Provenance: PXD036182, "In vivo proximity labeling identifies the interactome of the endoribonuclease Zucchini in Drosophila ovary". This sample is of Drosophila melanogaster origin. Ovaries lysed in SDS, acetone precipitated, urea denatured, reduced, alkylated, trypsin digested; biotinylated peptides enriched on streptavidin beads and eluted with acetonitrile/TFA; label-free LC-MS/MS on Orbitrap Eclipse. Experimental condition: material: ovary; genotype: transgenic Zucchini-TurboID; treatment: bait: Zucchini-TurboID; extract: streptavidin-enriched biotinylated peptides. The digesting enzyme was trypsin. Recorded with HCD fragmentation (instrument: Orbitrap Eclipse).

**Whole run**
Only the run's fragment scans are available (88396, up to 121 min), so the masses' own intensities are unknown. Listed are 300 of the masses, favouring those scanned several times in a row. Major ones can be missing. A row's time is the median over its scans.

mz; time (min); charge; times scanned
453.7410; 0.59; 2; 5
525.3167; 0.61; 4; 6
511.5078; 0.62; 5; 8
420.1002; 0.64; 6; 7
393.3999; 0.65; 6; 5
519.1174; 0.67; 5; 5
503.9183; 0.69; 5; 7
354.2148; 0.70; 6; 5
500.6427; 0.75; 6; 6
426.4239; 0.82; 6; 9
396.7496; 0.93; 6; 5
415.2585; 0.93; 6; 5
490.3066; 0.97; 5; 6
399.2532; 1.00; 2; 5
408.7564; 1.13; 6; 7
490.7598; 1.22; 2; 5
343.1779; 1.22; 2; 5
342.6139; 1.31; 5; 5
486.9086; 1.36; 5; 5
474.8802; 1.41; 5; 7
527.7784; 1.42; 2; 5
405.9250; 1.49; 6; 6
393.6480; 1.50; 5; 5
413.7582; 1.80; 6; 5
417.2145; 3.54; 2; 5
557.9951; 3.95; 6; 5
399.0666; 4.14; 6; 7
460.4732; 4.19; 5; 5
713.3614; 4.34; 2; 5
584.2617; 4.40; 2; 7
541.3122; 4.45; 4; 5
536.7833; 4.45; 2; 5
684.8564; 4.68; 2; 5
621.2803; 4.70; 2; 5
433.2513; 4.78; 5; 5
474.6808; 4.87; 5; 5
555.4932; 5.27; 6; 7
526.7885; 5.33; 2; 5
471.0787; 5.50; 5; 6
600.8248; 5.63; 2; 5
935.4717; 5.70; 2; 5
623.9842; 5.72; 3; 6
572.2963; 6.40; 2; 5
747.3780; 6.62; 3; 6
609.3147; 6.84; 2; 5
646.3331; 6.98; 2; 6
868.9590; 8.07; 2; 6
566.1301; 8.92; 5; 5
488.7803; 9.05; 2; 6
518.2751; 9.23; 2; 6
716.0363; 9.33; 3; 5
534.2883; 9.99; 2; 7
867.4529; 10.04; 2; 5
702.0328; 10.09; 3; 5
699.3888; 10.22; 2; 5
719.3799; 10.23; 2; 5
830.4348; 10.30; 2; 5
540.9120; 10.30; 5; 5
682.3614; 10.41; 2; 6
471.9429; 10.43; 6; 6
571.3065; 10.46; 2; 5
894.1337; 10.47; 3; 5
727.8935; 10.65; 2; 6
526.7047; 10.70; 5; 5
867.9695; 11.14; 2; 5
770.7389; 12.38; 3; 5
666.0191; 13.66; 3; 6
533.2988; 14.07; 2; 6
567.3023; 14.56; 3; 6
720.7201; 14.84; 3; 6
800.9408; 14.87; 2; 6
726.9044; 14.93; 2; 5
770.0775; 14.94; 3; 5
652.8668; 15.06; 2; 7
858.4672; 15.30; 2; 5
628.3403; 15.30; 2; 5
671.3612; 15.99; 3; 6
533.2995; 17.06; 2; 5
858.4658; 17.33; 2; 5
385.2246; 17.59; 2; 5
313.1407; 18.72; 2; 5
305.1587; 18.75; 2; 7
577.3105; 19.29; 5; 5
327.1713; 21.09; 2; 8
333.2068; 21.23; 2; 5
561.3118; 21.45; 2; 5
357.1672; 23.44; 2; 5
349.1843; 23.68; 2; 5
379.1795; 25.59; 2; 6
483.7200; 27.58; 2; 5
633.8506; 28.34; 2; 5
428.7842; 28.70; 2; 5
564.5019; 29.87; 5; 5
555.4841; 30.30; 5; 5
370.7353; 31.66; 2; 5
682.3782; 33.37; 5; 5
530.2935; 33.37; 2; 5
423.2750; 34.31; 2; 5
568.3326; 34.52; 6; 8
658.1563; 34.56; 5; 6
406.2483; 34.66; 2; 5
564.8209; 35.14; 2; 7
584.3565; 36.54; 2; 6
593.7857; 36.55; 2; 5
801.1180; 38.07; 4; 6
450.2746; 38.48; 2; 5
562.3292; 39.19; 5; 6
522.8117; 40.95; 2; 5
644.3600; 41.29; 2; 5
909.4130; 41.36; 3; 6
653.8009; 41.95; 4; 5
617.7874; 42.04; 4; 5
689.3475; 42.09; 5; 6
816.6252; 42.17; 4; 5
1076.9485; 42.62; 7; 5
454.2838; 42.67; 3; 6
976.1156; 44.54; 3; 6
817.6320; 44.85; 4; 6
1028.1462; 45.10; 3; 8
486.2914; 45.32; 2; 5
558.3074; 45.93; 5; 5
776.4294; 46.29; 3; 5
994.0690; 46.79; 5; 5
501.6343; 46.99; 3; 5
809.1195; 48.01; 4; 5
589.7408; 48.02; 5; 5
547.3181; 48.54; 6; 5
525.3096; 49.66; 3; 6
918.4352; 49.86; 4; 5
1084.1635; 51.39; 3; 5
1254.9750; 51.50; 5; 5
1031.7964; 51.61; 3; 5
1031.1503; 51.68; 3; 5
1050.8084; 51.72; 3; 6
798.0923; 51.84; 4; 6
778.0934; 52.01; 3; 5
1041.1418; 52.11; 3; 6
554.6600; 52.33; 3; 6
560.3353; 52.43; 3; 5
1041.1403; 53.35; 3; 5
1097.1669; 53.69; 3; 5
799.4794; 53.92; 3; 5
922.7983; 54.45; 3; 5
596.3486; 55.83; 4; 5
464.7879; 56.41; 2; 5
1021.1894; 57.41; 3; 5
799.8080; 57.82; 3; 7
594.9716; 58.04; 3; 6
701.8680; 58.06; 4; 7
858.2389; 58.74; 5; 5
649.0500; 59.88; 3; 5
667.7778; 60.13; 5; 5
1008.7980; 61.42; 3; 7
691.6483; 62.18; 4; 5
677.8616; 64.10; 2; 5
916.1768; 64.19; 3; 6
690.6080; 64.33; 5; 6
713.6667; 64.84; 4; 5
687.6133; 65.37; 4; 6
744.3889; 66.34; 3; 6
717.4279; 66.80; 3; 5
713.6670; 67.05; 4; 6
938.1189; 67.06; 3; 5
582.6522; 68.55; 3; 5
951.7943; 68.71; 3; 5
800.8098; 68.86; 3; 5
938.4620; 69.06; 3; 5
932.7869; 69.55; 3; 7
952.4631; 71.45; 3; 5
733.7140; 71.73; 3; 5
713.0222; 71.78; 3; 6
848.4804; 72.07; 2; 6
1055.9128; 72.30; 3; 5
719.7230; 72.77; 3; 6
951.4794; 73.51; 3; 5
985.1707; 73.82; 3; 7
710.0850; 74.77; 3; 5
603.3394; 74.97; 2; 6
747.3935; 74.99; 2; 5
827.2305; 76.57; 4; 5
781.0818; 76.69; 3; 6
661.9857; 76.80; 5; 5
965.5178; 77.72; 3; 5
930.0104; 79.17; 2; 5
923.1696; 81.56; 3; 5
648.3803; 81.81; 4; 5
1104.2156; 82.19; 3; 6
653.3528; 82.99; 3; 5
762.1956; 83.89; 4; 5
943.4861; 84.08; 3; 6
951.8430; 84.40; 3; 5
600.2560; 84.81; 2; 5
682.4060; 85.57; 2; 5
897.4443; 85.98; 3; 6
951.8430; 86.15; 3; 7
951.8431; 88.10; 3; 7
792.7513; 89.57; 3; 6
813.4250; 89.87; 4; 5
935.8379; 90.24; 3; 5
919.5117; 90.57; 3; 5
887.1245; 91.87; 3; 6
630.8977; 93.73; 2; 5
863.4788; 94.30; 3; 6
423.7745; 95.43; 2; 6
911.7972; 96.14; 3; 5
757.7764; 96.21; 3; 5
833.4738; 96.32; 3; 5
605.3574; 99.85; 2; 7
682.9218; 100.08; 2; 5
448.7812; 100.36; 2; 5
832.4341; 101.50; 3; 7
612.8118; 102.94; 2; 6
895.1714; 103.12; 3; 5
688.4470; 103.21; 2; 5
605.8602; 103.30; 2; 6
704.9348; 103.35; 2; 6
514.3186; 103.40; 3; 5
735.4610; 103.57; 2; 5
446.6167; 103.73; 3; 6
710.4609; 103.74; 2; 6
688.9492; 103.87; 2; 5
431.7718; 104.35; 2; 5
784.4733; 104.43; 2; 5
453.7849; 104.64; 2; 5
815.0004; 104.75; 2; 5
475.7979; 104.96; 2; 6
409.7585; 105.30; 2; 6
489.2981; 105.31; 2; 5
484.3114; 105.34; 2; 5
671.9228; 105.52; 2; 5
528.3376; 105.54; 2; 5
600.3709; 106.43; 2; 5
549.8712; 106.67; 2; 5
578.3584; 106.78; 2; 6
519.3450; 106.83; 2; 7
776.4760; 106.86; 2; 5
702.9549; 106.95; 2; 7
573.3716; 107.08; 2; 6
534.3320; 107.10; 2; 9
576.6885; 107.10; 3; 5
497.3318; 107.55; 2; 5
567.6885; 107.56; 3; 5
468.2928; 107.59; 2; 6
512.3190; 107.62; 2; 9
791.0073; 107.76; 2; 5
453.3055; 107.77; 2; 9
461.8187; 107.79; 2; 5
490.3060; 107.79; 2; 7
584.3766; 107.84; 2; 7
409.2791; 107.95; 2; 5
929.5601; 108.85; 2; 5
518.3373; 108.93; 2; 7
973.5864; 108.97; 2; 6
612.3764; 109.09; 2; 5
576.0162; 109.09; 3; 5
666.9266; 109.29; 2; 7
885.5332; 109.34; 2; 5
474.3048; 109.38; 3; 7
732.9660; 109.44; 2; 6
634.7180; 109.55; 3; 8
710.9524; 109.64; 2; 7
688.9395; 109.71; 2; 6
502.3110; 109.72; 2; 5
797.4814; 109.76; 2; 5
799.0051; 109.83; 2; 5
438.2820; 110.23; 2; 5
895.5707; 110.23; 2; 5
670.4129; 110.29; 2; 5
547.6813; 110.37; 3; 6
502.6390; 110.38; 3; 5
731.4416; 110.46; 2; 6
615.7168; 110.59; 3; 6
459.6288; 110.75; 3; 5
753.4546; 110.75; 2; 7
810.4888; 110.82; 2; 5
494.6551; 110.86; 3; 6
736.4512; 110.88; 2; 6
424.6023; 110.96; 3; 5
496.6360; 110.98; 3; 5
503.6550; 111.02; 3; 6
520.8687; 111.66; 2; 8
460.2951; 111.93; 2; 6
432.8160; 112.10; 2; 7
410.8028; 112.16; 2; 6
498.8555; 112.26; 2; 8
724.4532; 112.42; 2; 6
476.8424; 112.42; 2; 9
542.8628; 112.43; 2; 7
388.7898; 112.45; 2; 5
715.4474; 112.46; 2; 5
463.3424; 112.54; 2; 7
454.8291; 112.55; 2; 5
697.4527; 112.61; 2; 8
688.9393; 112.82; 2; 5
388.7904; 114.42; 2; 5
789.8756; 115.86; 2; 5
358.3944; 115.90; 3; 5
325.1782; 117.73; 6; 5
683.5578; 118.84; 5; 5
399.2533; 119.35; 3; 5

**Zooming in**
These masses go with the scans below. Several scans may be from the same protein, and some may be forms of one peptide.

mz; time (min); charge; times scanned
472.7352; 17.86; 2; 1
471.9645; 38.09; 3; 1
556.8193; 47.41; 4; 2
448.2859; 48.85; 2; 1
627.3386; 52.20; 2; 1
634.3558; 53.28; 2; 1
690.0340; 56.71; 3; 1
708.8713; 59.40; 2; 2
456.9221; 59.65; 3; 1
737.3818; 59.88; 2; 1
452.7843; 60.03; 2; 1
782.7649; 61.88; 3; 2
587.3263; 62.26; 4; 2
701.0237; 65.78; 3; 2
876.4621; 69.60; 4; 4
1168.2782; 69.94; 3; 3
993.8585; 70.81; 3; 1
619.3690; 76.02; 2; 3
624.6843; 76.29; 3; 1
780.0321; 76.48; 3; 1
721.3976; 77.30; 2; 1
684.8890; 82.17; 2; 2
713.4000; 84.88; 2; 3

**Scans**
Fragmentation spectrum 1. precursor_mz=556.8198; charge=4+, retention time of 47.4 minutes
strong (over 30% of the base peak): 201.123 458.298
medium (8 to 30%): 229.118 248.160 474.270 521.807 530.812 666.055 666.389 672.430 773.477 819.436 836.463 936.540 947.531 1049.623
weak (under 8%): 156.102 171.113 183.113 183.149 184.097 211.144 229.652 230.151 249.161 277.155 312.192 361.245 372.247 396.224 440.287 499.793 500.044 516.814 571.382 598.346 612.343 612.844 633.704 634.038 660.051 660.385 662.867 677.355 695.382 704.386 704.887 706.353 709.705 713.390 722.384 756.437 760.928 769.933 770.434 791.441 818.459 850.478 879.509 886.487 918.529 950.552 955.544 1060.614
Top hit: DLPTTRSYLKLYTTLPLTK
Match probability: 99%
From: Eukaryotic translation initiation factor 3 subunit L (eIF3l, Q9VTU4)
Fragment assignments: {"183.149": "int(LP-28)", "201.123": "a(2)", "211.144": "int(LP)", "229.118": "b(2)", "229.652": "y(4)^2", "230.151": "y(2)-18", "248.160": "y(2)", "249.161": "int(YL-28)", "277.155": "int(YL)", "312.192": "int(LPT)", "361.245": "y(3)", "440.287": "y(4)-18", "458.298": "y(4)", "499.793": "y(17)^4", "500.044": "y(17)^4 iso1", "571.382": "y(5)", "633.704": "y(16)^3", "634.038": "y(16)^3 iso1", "666.055": "y(17)^3", "666.389": "y(17)^3 iso1", "672.430": "y(6)", "706.353": "int(PTTRSY)", "773.477": "y(7)", "918.529": "y(8)-18", "936.540": "y(8)", "1049.623": "y(9)"}

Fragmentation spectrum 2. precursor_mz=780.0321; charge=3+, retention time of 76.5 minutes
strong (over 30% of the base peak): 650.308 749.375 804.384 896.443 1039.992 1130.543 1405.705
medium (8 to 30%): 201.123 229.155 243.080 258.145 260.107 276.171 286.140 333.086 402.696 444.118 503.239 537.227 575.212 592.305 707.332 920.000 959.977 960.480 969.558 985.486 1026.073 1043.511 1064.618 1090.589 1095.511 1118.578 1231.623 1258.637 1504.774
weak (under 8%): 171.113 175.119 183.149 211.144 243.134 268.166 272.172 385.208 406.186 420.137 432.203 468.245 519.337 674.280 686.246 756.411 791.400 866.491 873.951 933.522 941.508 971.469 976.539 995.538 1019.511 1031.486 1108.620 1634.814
Top hit: MQC[Carbamidomethyl]GDLEVFKSFFVFAC[Carbamidomethyl]PR
Match probability: 99%
From: Eukaryotic translation initiation factor 3 subunit L (eIF3l, Q9VTU4)
Fragment assignments: {"175.119": "y(1)", "243.080": "b(2)-17", "243.134": "int(LE)", "260.107": "b(2)", "272.172": "y(2)", "276.171": "int(FK)", "286.140": "int(GDL)", "333.086": "int(C[Carbamidomethyl]GD)", "420.137": "b(3)", "432.203": "y(3)", "503.239": "y(4)", "650.308": "y(5)", "749.375": "y(6)", "873.951": "y(14)^2", "896.443": "y(7)", "959.977": "y(16)^2", "960.480": "y(16)^2 iso1", "1031.486": "y(17)-17^2", "1039.992": "y(17)^2", "1043.511": "y(8)", "1095.511": "y(18)-17^2", "1130.543": "y(9)", "1258.637": "y(10)", "1405.705": "y(11)", "1504.774": "y(12)"}

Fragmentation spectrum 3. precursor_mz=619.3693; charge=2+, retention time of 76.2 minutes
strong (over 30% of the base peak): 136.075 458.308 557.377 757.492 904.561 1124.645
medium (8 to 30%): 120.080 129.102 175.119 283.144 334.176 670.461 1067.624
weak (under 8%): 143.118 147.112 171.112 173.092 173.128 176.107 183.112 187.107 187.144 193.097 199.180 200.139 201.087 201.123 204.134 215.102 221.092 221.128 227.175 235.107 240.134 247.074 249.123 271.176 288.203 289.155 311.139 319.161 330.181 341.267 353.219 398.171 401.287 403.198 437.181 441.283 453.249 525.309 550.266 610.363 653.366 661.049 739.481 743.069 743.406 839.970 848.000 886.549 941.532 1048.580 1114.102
Top hit: LGYFSLVGLLR
Match probability: 99%
From: Eukaryotic translation initiation factor 3 subunit L (eIF3l, Q9VTU4)
Fragment assignments: {"120.080": "imm F", "136.075": "imm Y", "143.118": "a(2)", "171.112": "b(2)", "173.128": "int(SL-28)", "175.119": "y(1)", "183.112": "int(SL-18)", "193.097": "int(GY-28)", "199.180": "int(LL-28)", "201.123": "int(SL)", "221.092": "int(GY)", "227.175": "int(LL)", "235.107": "int(FS)", "271.176": "y(2)-17", "283.144": "int(YF-28)", "288.203": "y(2)", "311.139": "int(YF)", "334.176": "b(3)", "398.171": "int(YFS)", "401.287": "y(3)", "441.283": "y(4)-17", "458.308": "y(4)", "525.309": "y(9)-18^2", "550.266": "b(5)-18", "557.377": "y(5)", "610.363": "precursor-18^2", "670.461": "y(6)", "739.481": "y(7)-18", "757.492": "y(7)", "886.549": "y(8)-18", "904.561": "y(8)", "1067.624": "y(9)", "1124.645": "y(10)"}

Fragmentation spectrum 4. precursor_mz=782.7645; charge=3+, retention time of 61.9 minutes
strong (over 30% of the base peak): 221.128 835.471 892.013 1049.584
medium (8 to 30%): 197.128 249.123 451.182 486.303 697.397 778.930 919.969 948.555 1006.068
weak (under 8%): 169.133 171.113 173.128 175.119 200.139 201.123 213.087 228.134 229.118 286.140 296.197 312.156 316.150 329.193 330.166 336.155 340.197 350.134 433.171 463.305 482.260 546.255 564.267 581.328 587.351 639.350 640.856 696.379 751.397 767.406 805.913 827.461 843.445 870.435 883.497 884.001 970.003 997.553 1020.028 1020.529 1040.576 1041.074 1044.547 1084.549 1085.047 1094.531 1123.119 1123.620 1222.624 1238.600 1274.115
Top hit: TFSDILLYIQRTKQLYSTR
Match probability: 99%
From: Eukaryotic translation initiation factor 3 subunit L (eIF3l, Q9VTU4)
Fragment assignments: {"175.119": "y(1)", "201.123": "int(DI-28)", "221.128": "a(2)", "229.118": "int(DI)", "249.123": "b(2)", "316.150": "int(SDI)", "336.155": "b(3)", "350.134": "int(FSD)", "433.171": "b(4)-18", "451.182": "b(4)", "546.255": "b(5)-18", "564.267": "b(5)", "639.350": "y(5)", "640.856": "y(10)^2", "697.397": "y(11)^2", "767.406": "y(6)", "778.930": "y(12)^2", "835.471": "y(13)^2", "883.497": "y(14)-17^2", "884.001": "y(14)-17^2 iso1", "892.013": "y(14)^2", "948.555": "y(15)^2", "997.553": "y(16)-17^2", "1006.068": "y(16)^2", "1040.576": "y(17)-18^2", "1041.074": "y(17)-17^2", "1049.584": "y(17)^2", "1123.119": "y(18)^2", "1123.620": "y(18)^2 iso1"}

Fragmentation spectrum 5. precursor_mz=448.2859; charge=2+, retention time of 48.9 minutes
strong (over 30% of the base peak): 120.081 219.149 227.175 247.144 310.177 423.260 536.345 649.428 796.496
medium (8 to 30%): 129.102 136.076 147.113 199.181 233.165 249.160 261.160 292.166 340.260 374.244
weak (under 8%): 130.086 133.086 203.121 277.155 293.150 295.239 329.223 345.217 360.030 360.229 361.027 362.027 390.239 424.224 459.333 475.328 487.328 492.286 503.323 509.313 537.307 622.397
Top hit: VFLILYK
Match probability: 99%
From: Eukaryotic translation initiation factor 3 subunit L (eIF3l, Q9VTU4)
Fragment assignments: {"120.081": "imm F", "129.102": "y(1)-18", "130.086": "y(1)-17", "136.076": "imm Y", "147.113": "y(1)", "199.181": "int(LI-28)", "219.149": "a(2)", "227.175": "int(LI)", "233.165": "int(FL-28)", "247.144": "b(2)", "249.160": "int(LY-28)", "261.160": "int(FL)", "277.155": "int(LY)", "292.166": "y(2)-18", "293.150": "y(2)-17", "310.177": "y(2)", "340.260": "int(LIL)", "360.229": "b(3)", "374.244": "int(FLI)", "390.239": "y(6)-17^2", "423.260": "y(3)", "487.328": "int(FLIL)", "503.323": "int(LILY)", "536.345": "y(4)", "649.428": "y(5)", "796.496": "y(6)"}

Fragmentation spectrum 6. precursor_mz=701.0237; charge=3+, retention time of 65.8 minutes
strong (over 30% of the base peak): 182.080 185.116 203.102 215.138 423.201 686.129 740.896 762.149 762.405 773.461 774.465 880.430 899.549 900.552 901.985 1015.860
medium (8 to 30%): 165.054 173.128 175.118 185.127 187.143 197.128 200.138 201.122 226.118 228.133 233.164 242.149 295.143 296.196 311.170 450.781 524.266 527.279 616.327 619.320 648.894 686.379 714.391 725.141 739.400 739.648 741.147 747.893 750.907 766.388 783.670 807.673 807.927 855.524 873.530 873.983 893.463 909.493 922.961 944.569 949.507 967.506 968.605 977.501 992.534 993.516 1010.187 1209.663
Top hit: MPDNVKYFLINFC[Carbamidomethyl]QAIK
Match probability: 90%
From: Eukaryotic translation initiation factor 3 subunit L (eIF3l, Q9VTU4)
Fragment assignments: {"619.320": "y(5)", "766.388": "y(6)", "880.430": "y(7)", "993.516": "y(8)"}

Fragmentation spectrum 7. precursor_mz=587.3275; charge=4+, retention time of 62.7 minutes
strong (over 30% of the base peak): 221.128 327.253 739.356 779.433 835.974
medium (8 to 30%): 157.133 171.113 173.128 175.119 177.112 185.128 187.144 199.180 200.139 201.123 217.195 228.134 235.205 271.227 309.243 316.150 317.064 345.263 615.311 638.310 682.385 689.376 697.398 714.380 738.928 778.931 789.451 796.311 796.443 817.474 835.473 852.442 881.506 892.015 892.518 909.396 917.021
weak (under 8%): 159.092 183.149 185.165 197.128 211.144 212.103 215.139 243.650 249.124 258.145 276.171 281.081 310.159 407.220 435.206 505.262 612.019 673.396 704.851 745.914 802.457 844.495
Same neutral mass as scan 4, in a different charge state. Recurring here: scan 4's b(2), y(1), y(11)^2, y(12)^2, y(13)^2 and y(14)^2.
Top hit: TFSDILLYIQRTKQLYSTR
Match probability: 90%
From: Eukaryotic translation initiation factor 3 subunit L (eIF3l, Q9VTU4)
Fragment assignments: {"175.119": "y(1)", "221.128": "a(2)", "249.124": "b(2)", "697.398": "y(11)^2", "778.931": "y(12)^2", "779.433": "y(12)^2 iso1", "835.473": "y(13)^2", "835.974": "y(13)^2 iso1", "892.015": "y(14)^2", "892.518": "y(14)^2 iso1"}

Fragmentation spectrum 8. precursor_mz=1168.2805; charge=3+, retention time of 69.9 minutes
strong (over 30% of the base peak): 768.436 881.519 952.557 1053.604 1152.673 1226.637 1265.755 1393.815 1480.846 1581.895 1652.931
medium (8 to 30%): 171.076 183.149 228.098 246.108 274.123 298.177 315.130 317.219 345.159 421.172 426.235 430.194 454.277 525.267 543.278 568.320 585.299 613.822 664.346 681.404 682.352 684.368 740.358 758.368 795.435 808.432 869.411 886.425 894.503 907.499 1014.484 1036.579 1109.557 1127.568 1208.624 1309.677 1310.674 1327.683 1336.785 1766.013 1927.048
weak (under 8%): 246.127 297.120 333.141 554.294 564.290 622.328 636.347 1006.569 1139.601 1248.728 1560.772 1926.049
Top hit: SGTSPISQQQLVTSYC[Carbamidomethyl]LATSGALVTALSLNHAVK
Match probability: 99%
From: Sideroflexin-1-3 (Sfxn1-3, Q9VN13)
Fragment assignments: {"228.098": "b(3)-18", "246.108": "b(3)", "246.127": "int(C[Carbamidomethyl]L-28)", "274.123": "int(C[Carbamidomethyl]L)", "298.177": "int(SPI)", "315.130": "b(4)-18", "317.219": "y(3)", "333.141": "b(4)", "345.159": "int(C[Carbamidomethyl]LA)", "426.235": "int(PISQ)", "430.194": "b(5)", "454.277": "y(4)", "525.267": "b(6)-18", "543.278": "b(6)", "554.294": "int(PISQQ)", "568.320": "y(5)", "681.404": "y(6)", "682.352": "int(PISQQQ)", "740.358": "b(8)-18", "758.368": "b(8)", "768.436": "y(7)", "881.519": "y(8)", "886.425": "b(9)", "952.557": "y(9)", "1014.484": "b(10)", "1036.579": "y(10)-17", "1053.604": "y(10)", "1109.557": "b(11)-18", "1127.568": "b(11)", "1152.673": "y(11)", "1208.624": "b(12)-18", "1226.637": "b(12)", "1248.728": "y(12)-17", "1265.755": "y(12)", "1309.677": "b(13)-18", "1310.674": "b(13)-18 iso1", "1327.683": "b(13)", "1336.785": "y(13)", "1393.815": "y(14)", "1480.846": "y(15)", "1581.895": "y(16)", "1652.931": "y(17)", "1766.013": "y(18)", "1926.049": "y(19)", "1927.048": "y(19) iso1"}

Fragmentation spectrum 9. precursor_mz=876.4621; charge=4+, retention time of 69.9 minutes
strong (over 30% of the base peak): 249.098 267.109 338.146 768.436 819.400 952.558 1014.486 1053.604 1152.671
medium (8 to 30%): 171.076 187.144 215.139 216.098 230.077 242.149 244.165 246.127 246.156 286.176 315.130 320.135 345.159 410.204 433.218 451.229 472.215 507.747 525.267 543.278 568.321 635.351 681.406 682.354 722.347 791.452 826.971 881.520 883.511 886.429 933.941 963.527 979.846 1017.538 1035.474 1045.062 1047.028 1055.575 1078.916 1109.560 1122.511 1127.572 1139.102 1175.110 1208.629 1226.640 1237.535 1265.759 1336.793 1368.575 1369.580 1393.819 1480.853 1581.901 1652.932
The same neutral mass as scan 8, in a different charge state and at about the same time. The peaks in common include that scan's y(10), y(11), y(12), y(13), y(14), y(15), y(16) and y(17).
Top hit: SGTSPISQQQLVTSYC[Carbamidomethyl]LATSGALVTALSLNHAVK
Match probability: 99%
From: Sideroflexin-1-3 (Sfxn1-3, Q9VN13)
Fragment assignments: {"216.098": "int(SQ)", "242.149": "int(QL)", "286.176": "int(LAT)", "315.130": "b(4)-18", "345.159": "int(C[Carbamidomethyl]LA)", "472.215": "int(SQQQ)", "525.267": "b(6)-18", "543.278": "b(6)", "568.321": "y(5)", "681.406": "y(6)", "682.354": "int(PISQQQ)", "768.436": "y(7)", "791.452": "y(16)^2", "826.971": "y(17)^2", "881.520": "y(8)", "883.511": "y(18)^2", "886.429": "b(9)", "952.558": "y(9)", "963.527": "y(19)^2", "1014.486": "b(10)", "1045.062": "y(20)^2", "1053.604": "y(10)", "1109.560": "b(11)-18", "1127.572": "b(11)", "1139.102": "y(22)^2", "1152.671": "y(11)", "1208.629": "b(12)-18", "1226.640": "b(12)", "1265.759": "y(12)", "1336.793": "y(13)", "1393.819": "y(14)", "1480.853": "y(15)", "1581.901": "y(16)", "1652.932": "y(17)"}

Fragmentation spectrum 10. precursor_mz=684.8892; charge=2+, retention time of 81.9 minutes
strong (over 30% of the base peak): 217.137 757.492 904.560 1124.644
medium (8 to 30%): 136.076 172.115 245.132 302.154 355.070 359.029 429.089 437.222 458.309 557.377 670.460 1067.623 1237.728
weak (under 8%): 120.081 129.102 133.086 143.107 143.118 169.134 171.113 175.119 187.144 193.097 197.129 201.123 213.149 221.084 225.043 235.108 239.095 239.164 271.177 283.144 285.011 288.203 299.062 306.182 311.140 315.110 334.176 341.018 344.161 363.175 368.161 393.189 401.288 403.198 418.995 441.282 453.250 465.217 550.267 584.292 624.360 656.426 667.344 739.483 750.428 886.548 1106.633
Compared with scan 3, this peptide measures about 131.04 Da heavier. Shared peaks include scan 3's y(3), y(4), y(5), y(6), y(7), y(8), y(9) and y(10). Shifted by that mass: scan 3's b(2) to 302.154 (b(3) here), b(3) to 465.217 (b(4) here).
Top hit: MLGYFSLVGLLR
Match probability: 99%
From: Eukaryotic translation initiation factor 3 subunit L (eIF3l, Q9VTU4)
Fragment assignments: {"120.081": "imm F", "136.076": "imm Y", "143.118": "int(LG-28)", "171.113": "int(LG)", "175.119": "y(1)", "201.123": "int(SL)", "217.137": "a(2)", "235.108": "int(FS)", "245.132": "b(2)", "271.177": "y(2)-17", "283.144": "int(YF-28)", "288.203": "y(2)", "302.154": "b(3)", "311.140": "int(YF)", "334.176": "int(LGY)", "368.161": "int(GYF)", "401.288": "y(3)", "437.222": "a(4)", "441.282": "y(4)-17", "458.309": "y(4)", "465.217": "b(4)", "557.377": "y(5)", "670.460": "y(6)", "739.483": "y(7)-18", "757.492": "y(7)", "886.548": "y(8)-18", "904.560": "y(8)", "1067.623": "y(9)", "1106.633": "y(10)-18", "1124.644": "y(10)", "1237.728": "y(11)"}

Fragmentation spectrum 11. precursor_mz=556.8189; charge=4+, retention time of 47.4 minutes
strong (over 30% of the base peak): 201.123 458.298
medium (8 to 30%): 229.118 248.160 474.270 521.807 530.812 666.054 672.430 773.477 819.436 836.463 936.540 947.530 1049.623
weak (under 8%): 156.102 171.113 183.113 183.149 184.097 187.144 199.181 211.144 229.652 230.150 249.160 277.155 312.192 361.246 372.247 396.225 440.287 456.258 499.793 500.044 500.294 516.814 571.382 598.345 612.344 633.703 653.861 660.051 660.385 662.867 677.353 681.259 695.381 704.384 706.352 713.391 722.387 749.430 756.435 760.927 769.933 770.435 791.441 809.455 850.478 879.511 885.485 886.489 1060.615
Same precursor as scan 1 and at about the same time. The peaks in common include scan 1's y(5), y(6), y(7), y(8), y(9), y(16)^3, y(17)^3 and y(17)^4.
Top hit: DLPTTRSYLKLYTTLPLTK
Match probability: 99%
From: Eukaryotic translation initiation factor 3 subunit L (eIF3l, Q9VTU4)
Fragment assignments: {"183.149": "int(LP-28)", "201.123": "a(2)", "211.144": "int(LP)", "229.118": "b(2)", "229.652": "y(4)^2", "230.150": "y(2)-18", "248.160": "y(2)", "249.160": "int(YL-28)", "277.155": "int(YL)", "312.192": "int(LPT)", "361.246": "y(3)", "440.287": "y(4)-18", "456.258": "int(PTTR)", "458.298": "y(4)", "499.793": "y(17)^4", "500.044": "y(17)^4 iso1", "500.294": "y(17)^4 iso2", "571.382": "y(5)", "633.703": "y(16)^3", "666.054": "y(17)^3", "672.430": "y(6)", "706.352": "int(PTTRSY)", "773.477": "y(7)", "936.540": "y(8)", "1049.623": "y(9)"}

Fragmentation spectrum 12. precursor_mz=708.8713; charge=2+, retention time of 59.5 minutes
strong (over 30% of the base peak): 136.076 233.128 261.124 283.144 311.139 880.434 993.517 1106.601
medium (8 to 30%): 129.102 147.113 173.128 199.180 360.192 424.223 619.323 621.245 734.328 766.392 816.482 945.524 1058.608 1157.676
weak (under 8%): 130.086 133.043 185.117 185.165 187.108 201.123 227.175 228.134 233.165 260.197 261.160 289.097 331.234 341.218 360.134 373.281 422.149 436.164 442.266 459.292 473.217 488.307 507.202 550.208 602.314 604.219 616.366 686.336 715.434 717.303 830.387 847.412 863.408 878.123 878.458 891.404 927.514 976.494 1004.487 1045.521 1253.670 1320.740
Against scan 6, this peptide measures about 684.32 Da lighter. Recurring here: scan 6's y(5), y(6), y(7) and y(8).
Top hit: YFLINFC[Carbamidomethyl]QAIK
Match probability: 99%
From: Eukaryotic translation initiation factor 3 subunit L (eIF3l, Q9VTU4)
Fragment assignments: {"129.102": "y(1)-18", "130.086": "y(1)-17", "133.043": "imm C(cam)", "136.076": "imm Y", "147.113": "y(1)", "199.180": "int(LI-28)", "227.175": "int(LI)", "228.134": "int(IN)", "233.165": "int(FL-28)", "260.197": "y(2)", "261.160": "int(FL)", "283.144": "a(2)", "289.097": "int(C[Carbamidomethyl]Q)", "311.139": "b(2)", "331.234": "y(3)", "341.218": "int(LIN)", "360.134": "int(C[Carbamidomethyl]QA)", "422.149": "int(NFC[Carbamidomethyl])", "424.223": "b(3)", "436.164": "int(FC[Carbamidomethyl]Q)", "442.266": "y(4)-17", "459.292": "y(4)", "473.217": "int(C[Carbamidomethyl]QAI)", "507.202": "int(FC[Carbamidomethyl]QA)", "550.208": "int(NFC[Carbamidomethyl]Q)", "619.323": "y(5)", "766.392": "y(6)", "863.408": "y(7)-17", "880.434": "y(7)", "976.494": "y(8)-17", "993.517": "y(8)", "1106.601": "y(9)", "1253.670": "y(10)"}

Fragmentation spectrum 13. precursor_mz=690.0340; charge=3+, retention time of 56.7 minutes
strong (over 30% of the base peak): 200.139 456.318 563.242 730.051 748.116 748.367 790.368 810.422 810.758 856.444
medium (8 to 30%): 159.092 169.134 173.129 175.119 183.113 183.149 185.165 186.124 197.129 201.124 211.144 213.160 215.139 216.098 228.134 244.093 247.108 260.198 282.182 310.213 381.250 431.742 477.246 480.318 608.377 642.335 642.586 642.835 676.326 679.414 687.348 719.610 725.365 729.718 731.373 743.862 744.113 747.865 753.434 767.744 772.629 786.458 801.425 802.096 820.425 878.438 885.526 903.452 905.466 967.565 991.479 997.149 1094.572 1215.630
Top hit: LVPLVAVGAANC[Carbamidomethyl]INIPC[Carbamidomethyl]MR
Match probability: 90%
From: Sideroflexin-1-3 (Sfxn1-3, Q9VN13)
Fragment assignments: {"175.119": "y(1)", "185.165": "a(2)", "213.160": "b(2)", "228.134": "int(AVG)", "310.213": "b(3)", "381.250": "int(PLVA)", "480.318": "int(PLVAV)", "563.242": "y(4)", "676.326": "y(5)", "790.368": "y(6)", "903.452": "y(7)"}

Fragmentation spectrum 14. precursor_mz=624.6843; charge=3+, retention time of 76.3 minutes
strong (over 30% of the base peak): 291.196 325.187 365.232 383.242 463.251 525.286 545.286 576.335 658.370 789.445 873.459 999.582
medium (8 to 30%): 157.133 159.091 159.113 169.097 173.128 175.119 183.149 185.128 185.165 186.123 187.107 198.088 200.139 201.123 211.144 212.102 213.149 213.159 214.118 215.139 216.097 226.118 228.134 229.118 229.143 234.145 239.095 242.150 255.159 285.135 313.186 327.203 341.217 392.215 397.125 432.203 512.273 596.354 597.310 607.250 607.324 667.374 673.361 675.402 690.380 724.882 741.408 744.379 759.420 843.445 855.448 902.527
Top hit: HFFLLTNPLNVLASASK
Match probability: 99%
From: Sideroflexin-1-3 (Sfxn1-3, Q9VN13)
Fragment assignments: {"234.145": "y(2)", "285.135": "b(2)", "325.187": "int(NPL)", "327.203": "int(LNV)", "392.215": "y(4)", "432.203": "b(3)", "463.251": "y(5)", "545.286": "b(4)", "576.335": "y(6)", "658.370": "b(5)", "675.402": "y(7)", "741.408": "b(6)-18", "759.420": "b(6)", "789.445": "y(8)", "855.448": "b(7)-18", "873.459": "b(7)", "902.527": "y(9)", "999.582": "y(10)"}

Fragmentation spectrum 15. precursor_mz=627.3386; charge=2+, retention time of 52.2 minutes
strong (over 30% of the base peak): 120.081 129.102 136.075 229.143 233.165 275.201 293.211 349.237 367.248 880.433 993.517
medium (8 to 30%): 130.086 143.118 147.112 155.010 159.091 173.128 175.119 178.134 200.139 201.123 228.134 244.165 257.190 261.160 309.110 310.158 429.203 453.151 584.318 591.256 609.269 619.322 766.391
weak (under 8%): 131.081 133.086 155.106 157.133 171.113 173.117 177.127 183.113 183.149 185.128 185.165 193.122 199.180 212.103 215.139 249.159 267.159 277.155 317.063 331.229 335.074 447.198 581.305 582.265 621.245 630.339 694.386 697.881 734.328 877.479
Against scan 12, this peptide measures about 163.07 Da lighter. Shared peaks include that scan's y(1), y(3), y(5), y(6), y(7) and y(8). Shifted by that mass: that scan's b(3) to 261.160 (b(2) here).
Top hit: FLINFC[Carbamidomethyl]QAIK
Match probability: 99%
From: Eukaryotic translation initiation factor 3 subunit L (eIF3l, Q9VTU4)
Fragment assignments: {"120.081": "imm F", "129.102": "y(1)-18", "130.086": "y(1)-17", "147.112": "y(1)", "233.165": "a(2)", "261.160": "b(2)", "331.229": "y(3)", "619.322": "y(5)", "766.391": "y(6)", "880.433": "y(7)", "993.517": "y(8)"}

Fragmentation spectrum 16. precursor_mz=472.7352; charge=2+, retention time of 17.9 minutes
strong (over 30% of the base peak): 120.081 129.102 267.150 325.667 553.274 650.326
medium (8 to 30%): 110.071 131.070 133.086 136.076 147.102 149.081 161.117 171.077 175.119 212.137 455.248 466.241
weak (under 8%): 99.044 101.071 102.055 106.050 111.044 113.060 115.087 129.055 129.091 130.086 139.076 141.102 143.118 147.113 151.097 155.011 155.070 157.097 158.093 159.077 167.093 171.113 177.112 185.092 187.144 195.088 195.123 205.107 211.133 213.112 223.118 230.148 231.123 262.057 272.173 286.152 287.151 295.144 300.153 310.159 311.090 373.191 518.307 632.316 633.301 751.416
Top hit: FFPSYQR
Match probability: 95%
From: Trans-1,2-dihydrobenzene-1,2-diol dehydrogenase (Dmel\CG3609, Q9VQB4)
Fragment assignments: {"101.071": "imm Q", "120.081": "imm F", "136.076": "imm Y", "157.097": "int(PS-28)", "158.093": "y(1)-17", "175.119": "y(1)", "185.092": "int(PS)", "267.150": "a(2)", "286.152": "y(2)-17", "295.144": "b(2)", "325.667": "y(5)^2", "466.241": "y(3)", "553.274": "y(4)", "632.316": "y(5)-18", "633.301": "y(5)-17", "650.326": "y(5)"}

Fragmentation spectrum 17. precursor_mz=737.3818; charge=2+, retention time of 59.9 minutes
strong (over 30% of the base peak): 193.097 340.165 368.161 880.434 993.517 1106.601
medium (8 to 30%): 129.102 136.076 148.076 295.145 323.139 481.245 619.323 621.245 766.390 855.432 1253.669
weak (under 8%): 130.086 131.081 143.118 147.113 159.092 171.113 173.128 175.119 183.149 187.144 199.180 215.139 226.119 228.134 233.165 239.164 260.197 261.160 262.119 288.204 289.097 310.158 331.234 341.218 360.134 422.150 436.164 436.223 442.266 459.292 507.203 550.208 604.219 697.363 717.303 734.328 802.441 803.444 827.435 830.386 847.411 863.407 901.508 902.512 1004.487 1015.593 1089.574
Compared with scan 12, the neutral mass is about 57.02 Da heavier. The peaks in common include scan 12's y(3), y(4), y(5), y(6), y(7), y(8), y(9) and y(10). Shifted by that mass: that scan's b(2) to 368.161, b(3) to 481.245.
Top hit: [Carbamidomethyl]-YFLINFC[Carbamidomethyl]QAIK
Match probability: 85%
Alternative assignments: none of these, probability 15%
From: Eukaryotic translation initiation factor 3 subunit L (eIF3l, Q9VTU4)
Fragment assignments: {"129.102": "y(1)-18", "130.086": "y(1)-17", "136.076": "imm Y", "147.113": "y(1)", "193.097": "a(1)", "228.134": "int(IN)", "233.165": "int(FL-28)", "260.197": "y(2)", "261.160": "int(FL)", "262.119": "int(NF)", "289.097": "int(C[Carbamidomethyl]Q)", "331.234": "y(3)", "340.165": "a(2)", "341.218": "int(LIN)", "360.134": "int(C[Carbamidomethyl]QA)", "368.161": "b(2)", "422.150": "int(NFC[Carbamidomethyl])", "436.164": "int(FC[Carbamidomethyl]Q)", "442.266": "y(4)-17", "459.292": "y(4)", "481.245": "b(3)", "507.203": "int(FC[Carbamidomethyl]QA)", "550.208": "int(NFC[Carbamidomethyl]Q)", "619.323": "y(5)", "766.390": "y(6)", "855.432": "b(6)", "863.407": "y(7)-17", "880.434": "y(7)", "993.517": "y(8)", "1089.574": "y(9)-17", "1106.601": "y(9)", "1253.669": "y(10)"}

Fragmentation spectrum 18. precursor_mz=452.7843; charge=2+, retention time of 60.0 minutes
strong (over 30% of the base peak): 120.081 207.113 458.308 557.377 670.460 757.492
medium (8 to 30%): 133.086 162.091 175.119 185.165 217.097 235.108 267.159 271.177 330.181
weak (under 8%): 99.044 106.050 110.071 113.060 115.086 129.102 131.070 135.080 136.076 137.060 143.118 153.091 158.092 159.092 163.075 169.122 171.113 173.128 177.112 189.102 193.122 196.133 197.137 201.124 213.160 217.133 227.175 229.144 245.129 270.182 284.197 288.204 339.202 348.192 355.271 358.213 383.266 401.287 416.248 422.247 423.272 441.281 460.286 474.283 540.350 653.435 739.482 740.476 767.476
Against scan 3, the neutral mass is about 333.17 Da lighter. Recurring here: scan 3's y(1), y(2), y(3), y(4), y(5), y(6) and y(7).
Top hit: FSLVGLLR
Match probability: 99%
From: Eukaryotic translation initiation factor 3 subunit L (eIF3l, Q9VTU4)
Fragment assignments: {"120.081": "imm F", "143.118": "int(GL-28)", "158.092": "y(1)-17", "171.113": "int(GL)", "173.128": "int(SL-28)", "175.119": "y(1)", "185.165": "int(LV-28)", "201.124": "int(SL)", "207.113": "a(2)", "213.160": "int(LV)", "217.097": "b(2)-18", "227.175": "int(LL)", "235.108": "b(2)", "270.182": "int(LVG)", "271.177": "y(2)-17", "284.197": "int(GLL)", "288.204": "y(2)", "330.181": "b(3)-18", "348.192": "b(3)", "383.266": "int(LVGL)", "401.287": "y(3)", "441.281": "y(4)-17", "458.308": "y(4)", "540.350": "y(5)-17", "557.377": "y(5)", "653.435": "y(6)-17", "670.460": "y(6)", "739.482": "y(7)-18", "757.492": "y(7)"}

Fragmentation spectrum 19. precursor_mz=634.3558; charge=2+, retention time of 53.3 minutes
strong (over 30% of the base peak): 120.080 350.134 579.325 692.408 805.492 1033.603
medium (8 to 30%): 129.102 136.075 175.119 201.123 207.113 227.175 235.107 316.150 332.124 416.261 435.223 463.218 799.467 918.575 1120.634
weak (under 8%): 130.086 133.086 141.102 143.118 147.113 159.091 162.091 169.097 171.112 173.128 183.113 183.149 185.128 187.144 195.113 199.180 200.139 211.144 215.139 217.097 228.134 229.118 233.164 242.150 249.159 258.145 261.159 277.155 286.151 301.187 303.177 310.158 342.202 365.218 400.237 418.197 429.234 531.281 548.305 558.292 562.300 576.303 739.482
Top hit: FSDILLYIQR
Match probability: 99%
From: Eukaryotic translation initiation factor 3 subunit L (eIF3l, Q9VTU4)
Fragment assignments: {"120.080": "imm F", "136.075": "imm Y", "175.119": "y(1)", "199.180": "int(IL-28)", "201.123": "int(DI-28)", "207.113": "a(2)", "217.097": "b(2)-18", "227.175": "int(IL)", "229.118": "int(DI)", "235.107": "b(2)", "242.150": "int(IQ)", "249.159": "int(LY-28)", "277.155": "int(LY)", "286.151": "y(2)-17", "303.177": "y(2)", "316.150": "int(SDI)", "332.124": "b(3)-18", "342.202": "int(DIL)", "350.134": "b(3)", "416.261": "y(3)", "429.234": "int(SDIL)", "435.223": "a(4)", "463.218": "b(4)", "548.305": "a(5)", "558.292": "b(5)-18", "562.300": "y(4)-17", "576.303": "b(5)", "579.325": "y(4)", "692.408": "y(5)", "805.492": "y(6)", "918.575": "y(7)", "1033.603": "y(8)", "1120.634": "y(9)"}

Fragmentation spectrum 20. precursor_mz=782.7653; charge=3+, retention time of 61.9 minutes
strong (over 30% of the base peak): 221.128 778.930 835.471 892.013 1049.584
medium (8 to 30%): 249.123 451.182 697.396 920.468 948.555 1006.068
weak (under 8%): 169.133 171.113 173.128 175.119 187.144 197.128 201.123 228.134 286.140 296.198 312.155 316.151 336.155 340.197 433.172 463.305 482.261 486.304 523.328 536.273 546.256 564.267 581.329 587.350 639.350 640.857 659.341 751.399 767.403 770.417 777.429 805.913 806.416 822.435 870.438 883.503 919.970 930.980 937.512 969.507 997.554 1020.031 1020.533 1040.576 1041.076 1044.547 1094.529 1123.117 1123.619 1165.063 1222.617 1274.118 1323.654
Same precursor as scan 4 and at about the same time. The peaks in common include scan 4's y(11)^2, y(12)^2, y(13)^2, y(14)^2, y(15)^2, y(16)^2, y(17)^2 and y(18)^2.
Top hit: TFSDILLYIQRTKQLYSTR
Match probability: 99%
From: Eukaryotic translation initiation factor 3 subunit L (eIF3l, Q9VTU4)
Fragment assignments: {"175.119": "y(1)", "221.128": "a(2)", "249.123": "b(2)", "316.151": "int(SDI)", "336.155": "b(3)", "433.172": "b(4)-18", "451.182": "b(4)", "536.273": "a(5)", "546.256": "b(5)-18", "564.267": "b(5)", "639.350": "y(5)", "640.857": "y(10)^2", "659.341": "b(6)-18", "697.396": "y(11)^2", "767.403": "y(6)", "770.417": "y(12)-17^2", "778.930": "y(12)^2", "835.471": "y(13)^2", "883.503": "y(14)-17^2", "892.013": "y(14)^2", "948.555": "y(15)^2", "997.554": "y(16)-17^2", "1006.068": "y(16)^2", "1040.576": "y(17)-18^2", "1041.076": "y(17)-17^2", "1049.584": "y(17)^2", "1123.117": "y(18)^2", "1123.619": "y(18)^2 iso1"}

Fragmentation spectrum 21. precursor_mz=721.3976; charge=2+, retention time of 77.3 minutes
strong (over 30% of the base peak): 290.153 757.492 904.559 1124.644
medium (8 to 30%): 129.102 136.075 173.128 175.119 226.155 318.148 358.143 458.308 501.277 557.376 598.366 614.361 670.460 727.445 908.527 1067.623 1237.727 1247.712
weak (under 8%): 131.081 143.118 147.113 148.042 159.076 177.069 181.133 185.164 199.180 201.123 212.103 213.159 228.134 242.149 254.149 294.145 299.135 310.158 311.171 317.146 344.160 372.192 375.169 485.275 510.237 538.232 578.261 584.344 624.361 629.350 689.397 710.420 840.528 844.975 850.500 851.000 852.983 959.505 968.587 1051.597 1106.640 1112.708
Compared with scan 10, this peptide measures about 73.02 Da heavier. Shared peaks include that scan's y(4), y(5), y(6), y(7), y(8), y(9), y(10) and y(11). Shifted by that mass: scan 10's b(2) to 318.148, b(3) to 375.169, b(4) to 538.232.
Top hit: [Carbamidomethyl]-M[Oxidation]LGYFSLVGLLR
Match probability: 85%
Alternative assignments: none of these, probability 15%
From: Eukaryotic translation initiation factor 3 subunit L (eIF3l, Q9VTU4)
Fragment assignments: {"136.075": "imm Y", "173.128": "int(SL-28)", "175.119": "y(1)", "177.069": "a(1)", "185.164": "int(LV-28)", "201.123": "int(SL)", "213.159": "int(LV)", "254.149": "b(2)-64", "290.153": "a(2)", "311.171": "b(3)-64", "318.148": "b(2)", "375.169": "b(3)", "458.308": "y(4)", "510.237": "a(4)", "538.232": "b(4)", "557.376": "y(5)", "670.460": "y(6)", "689.397": "precursor-64^2", "757.492": "y(7)", "904.559": "y(8)", "1067.623": "y(9)", "1106.640": "y(10)-18", "1124.644": "y(10)", "1237.727": "y(11)"}

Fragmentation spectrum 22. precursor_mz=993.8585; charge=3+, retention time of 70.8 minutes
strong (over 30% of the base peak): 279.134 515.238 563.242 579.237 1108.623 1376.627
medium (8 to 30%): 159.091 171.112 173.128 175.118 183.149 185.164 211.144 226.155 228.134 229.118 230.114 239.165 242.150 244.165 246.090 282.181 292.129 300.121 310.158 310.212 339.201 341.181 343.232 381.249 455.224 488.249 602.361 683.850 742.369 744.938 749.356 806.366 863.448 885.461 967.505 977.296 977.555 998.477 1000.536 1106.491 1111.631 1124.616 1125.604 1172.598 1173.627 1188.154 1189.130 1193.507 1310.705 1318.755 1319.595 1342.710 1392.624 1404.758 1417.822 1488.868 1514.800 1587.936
Top hit: NMNPLLGRLVPLVAVGAANC[Carbamidomethyl]INIPC[Carbamidomethyl]M[Oxidation]R
Match probability: 90%
From: Sideroflexin-1-3 (Sfxn1-3, Q9VN13)
Fragment assignments: {"175.118": "y(1)", "228.134": "int(AVG)", "246.090": "b(2)", "310.212": "int(LVP)", "381.249": "int(PLLG)", "515.238": "y(4)-64", "579.237": "y(4)", "742.369": "y(6)-64", "744.938": "b(14)^2", "806.366": "y(6)", "1108.623": "b(10)", "1193.507": "y(9)", "1310.705": "y(24)^2", "1318.755": "b(12)", "1392.624": "y(12)", "1417.822": "b(13)", "1488.868": "b(14)", "1587.936": "b(15)"}

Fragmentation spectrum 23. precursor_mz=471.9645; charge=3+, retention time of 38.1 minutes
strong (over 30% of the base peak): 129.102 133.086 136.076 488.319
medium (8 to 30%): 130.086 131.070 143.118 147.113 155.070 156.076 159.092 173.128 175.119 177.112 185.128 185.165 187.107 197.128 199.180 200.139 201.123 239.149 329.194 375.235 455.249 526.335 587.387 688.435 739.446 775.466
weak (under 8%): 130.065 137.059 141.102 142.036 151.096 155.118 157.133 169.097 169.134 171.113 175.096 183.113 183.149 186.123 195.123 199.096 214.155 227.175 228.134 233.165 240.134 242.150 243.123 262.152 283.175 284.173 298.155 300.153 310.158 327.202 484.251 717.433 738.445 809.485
Top hit: KAAVVGISTVILSR
Match probability: 99%
From: Sideroflexin-1-3 (Sfxn1-3, Q9VN13)
Fragment assignments: {"175.119": "y(1)", "177.112": "b(4)-17^2", "183.113": "b(2)-17", "200.139": "b(2)", "242.150": "int(AAV)", "262.152": "y(2)", "327.202": "int(AVVG)", "375.235": "y(3)", "488.319": "y(4)", "526.335": "b(6)", "587.387": "y(5)", "688.435": "y(6)", "775.466": "y(7)", "809.485": "b(9)-18"}

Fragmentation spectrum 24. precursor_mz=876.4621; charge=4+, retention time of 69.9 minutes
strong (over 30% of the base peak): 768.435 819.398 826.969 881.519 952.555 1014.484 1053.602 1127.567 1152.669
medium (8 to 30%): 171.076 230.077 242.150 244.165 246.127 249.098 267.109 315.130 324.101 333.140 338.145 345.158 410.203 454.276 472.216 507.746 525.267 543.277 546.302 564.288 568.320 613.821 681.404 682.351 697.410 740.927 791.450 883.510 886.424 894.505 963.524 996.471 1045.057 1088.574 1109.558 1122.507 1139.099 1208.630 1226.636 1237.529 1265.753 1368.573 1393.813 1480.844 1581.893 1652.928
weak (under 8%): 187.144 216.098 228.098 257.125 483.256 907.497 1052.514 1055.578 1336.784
Same precursor as scan 9 and at about the same time. The peaks in common include scan 9's y(16), y(16)^2, y(17), y(17)^2, y(18)^2, y(19)^2, y(20)^2 and y(22)^2.
Top hit: SGTSPISQQQLVTSYC[Carbamidomethyl]LATSGALVTALSLNHAVK
Match probability: 99%
From: Sideroflexin-1-3 (Sfxn1-3, Q9VN13)
Fragment assignments: {"216.098": "int(SQ)", "228.098": "b(3)-18", "242.150": "int(QL)", "257.125": "int(QQ)", "315.130": "b(4)-18", "324.101": "int(YC[Carbamidomethyl])", "333.140": "b(4)", "345.158": "int(C[Carbamidomethyl]LA)", "454.276": "y(4)", "472.216": "int(SQQQ)", "525.267": "b(6)-18", "543.277": "b(6)", "568.320": "y(5)", "681.404": "y(6)", "682.351": "int(PISQQQ)", "697.410": "y(14)^2", "740.927": "y(15)^2", "768.435": "y(7)", "791.450": "y(16)^2", "826.969": "y(17)^2", "881.519": "y(8)", "883.510": "y(18)^2", "886.424": "b(9)", "952.555": "y(9)", "963.524": "y(19)^2", "996.471": "b(10)-18", "1014.484": "b(10)", "1045.057": "y(20)^2", "1053.602": "y(10)", "1088.574": "y(21)^2", "1109.558": "b(11)-18", "1127.567": "b(11)", "1139.099": "y(22)^2", "1152.669": "y(11)", "1208.630": "b(12)-18", "1226.636": "b(12)", "1265.753": "y(12)", "1336.784": "y(13)", "1393.813": "y(14)", "1480.844": "y(15)", "1581.893": "y(16)", "1652.928": "y(17)"}

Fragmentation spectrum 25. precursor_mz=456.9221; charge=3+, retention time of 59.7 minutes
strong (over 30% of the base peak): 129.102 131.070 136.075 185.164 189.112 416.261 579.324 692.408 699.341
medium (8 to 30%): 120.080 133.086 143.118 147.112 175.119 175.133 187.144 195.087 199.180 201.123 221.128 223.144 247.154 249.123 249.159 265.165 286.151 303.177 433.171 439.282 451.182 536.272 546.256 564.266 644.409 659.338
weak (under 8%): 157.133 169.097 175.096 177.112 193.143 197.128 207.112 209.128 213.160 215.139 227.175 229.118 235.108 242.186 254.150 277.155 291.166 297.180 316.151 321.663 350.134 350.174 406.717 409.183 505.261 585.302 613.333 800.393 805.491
Relative to scan 19, the neutral mass is about 101.05 Da heavier. The peaks in common include that scan's y(1), y(2), y(3), y(4), y(5) and y(6). Moved by the same mass: that scan's b(3) to 451.182 (b(4) here), b(4) to 564.266 (b(5) here).
Top hit: TFSDILLYIQR
Match probability: 99%
From: Eukaryotic translation initiation factor 3 subunit L (eIF3l, Q9VTU4)
Fragment assignments: {"120.080": "imm F", "136.075": "imm Y", "175.119": "y(1)", "221.128": "a(2)", "249.123": "b(2)", "286.151": "y(2)-17", "303.177": "y(2)", "316.151": "int(SDI)", "350.134": "int(FSD)", "416.261": "y(3)", "433.171": "b(4)-18", "451.182": "b(4)", "536.272": "a(5)", "546.256": "b(5)-18", "564.266": "b(5)", "579.324": "y(4)", "659.338": "b(6)-18", "692.408": "y(5)", "805.491": "y(6)"}

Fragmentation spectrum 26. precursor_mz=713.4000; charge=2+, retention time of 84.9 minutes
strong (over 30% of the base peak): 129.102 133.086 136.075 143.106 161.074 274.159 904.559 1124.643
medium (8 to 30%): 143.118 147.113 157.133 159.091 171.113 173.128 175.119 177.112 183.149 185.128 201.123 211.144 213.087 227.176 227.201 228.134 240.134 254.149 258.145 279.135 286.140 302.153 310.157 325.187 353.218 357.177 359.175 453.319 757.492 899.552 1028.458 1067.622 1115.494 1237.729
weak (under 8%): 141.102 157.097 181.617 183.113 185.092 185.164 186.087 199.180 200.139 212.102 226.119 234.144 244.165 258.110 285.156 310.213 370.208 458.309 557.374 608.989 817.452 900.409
Relative to scan 10, this peptide measures about 57.02 Da heavier. Shared peaks include that scan's y(1), y(4), y(5), y(7), y(8), y(9), y(10) and y(11). Shifted by that mass: that scan's b(2) to 302.153, b(3) to 359.175.
Top hit: [Carbamidomethyl]-MLGYFSLVGLLR
Match probability: 75%
Alternative assignments: M[Carbamidomethyl]LGYFSLVGLLR, probability 10%
Positional isomers that this scan does not fully resolve.
From: Eukaryotic translation initiation factor 3 subunit L (eIF3l, Q9VTU4)
Fragment assignments (first sequence): {"129.102": "int(VG-28)", "136.075": "imm Y", "143.118": "int(LG-28)", "157.097": "int(VG)", "161.074": "a(1)", "171.113": "int(LG)", "173.128": "int(SL-28)", "175.119": "y(1)", "183.113": "int(SL-18)", "199.180": "int(LL-28)", "201.123": "int(SL)", "227.176": "int(LL)", "274.159": "a(2)", "302.153": "b(2)", "359.175": "b(3)", "458.309": "y(4)", "557.374": "y(5)", "757.492": "y(7)", "904.559": "y(8)", "1067.622": "y(9)", "1124.643": "y(10)", "1237.729": "y(11)"}

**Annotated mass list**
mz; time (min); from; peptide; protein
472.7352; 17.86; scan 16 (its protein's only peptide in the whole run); FFPSYQR; Trans-1,2-dihydrobenzene-1,2-diol dehydrogenase (Q9VQB4) (rests on one peptide)
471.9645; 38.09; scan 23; KAAVVGISTVILSR; Sfxn1-3
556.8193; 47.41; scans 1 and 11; DLPTTRSYLKLYTTLPLTK; eIF3l
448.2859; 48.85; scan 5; VFLILYK; eIF3l
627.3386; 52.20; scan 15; FLINFC[Carbamidomethyl]QAIK; eIF3l
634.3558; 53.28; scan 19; FSDILLYIQR; eIF3l
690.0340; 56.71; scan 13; LVPLVAVGAANC[Carbamidomethyl]INIPC[Carbamidomethyl]MR; Sfxn1-3
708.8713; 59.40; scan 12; YFLINFC[Carbamidomethyl]QAIK; eIF3l
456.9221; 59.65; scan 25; TFSDILLYIQR; eIF3l
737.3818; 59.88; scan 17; [Carbamidomethyl]-YFLINFC[Carbamidomethyl]QAIK; eIF3l
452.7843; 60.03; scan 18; FSLVGLLR; eIF3l
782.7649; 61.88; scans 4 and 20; TFSDILLYIQRTKQLYSTR; eIF3l
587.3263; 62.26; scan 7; TFSDILLYIQRTKQLYSTR; eIF3l
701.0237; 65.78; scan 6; MPDNVKYFLINFC[Carbamidomethyl]QAIK; eIF3l
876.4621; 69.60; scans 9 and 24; SGTSPISQQQLVTSYC[Carbamidomethyl]LATSGALVTALSLNHAVK; Sfxn1-3
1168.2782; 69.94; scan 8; SGTSPISQQQLVTSYC[Carbamidomethyl]LATSGALVTALSLNHAVK; Sfxn1-3
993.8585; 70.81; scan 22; NMNPLLGRLVPLVAVGAANC[Carbamidomethyl]INIPC[Carbamidomethyl]M[Oxidation]R; Sfxn1-3
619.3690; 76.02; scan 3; LGYFSLVGLLR; eIF3l
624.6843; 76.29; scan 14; HFFLLTNPLNVLASASK; Sfxn1-3
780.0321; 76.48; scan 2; MQC[Carbamidomethyl]GDLEVFKSFFVFAC[Carbamidomethyl]PR; eIF3l
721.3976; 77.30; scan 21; [Carbamidomethyl]-M[Oxidation]LGYFSLVGLLR; eIF3l
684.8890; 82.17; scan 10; MLGYFSLVGLLR; eIF3l
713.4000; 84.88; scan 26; [Carbamidomethyl]-MLGYFSLVGLLR (site uncertain); eIF3l

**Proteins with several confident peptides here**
- Scans 1, 2, 3, 4, 5, 6, 7, 10, 11, 12, 15, 17, 18, 19, 20, 21, 25 and 26: 12 peptides of Eukaryotic translation initiation factor 3 subunit L (eIF3l, Q9VTU4). These scans cover residues 38-54, 97-103, 239-250, 306-324, 373-391 and 428-446 of its 539 residues.
- Scans 8, 9, 13, 14, 22, 23 and 24: 5 peptides of Sideroflexin-1-3 (Sfxn1-3, Q9VN13). These scans cover residues 25-41, 136-196 and 219-232 of its 321 residues.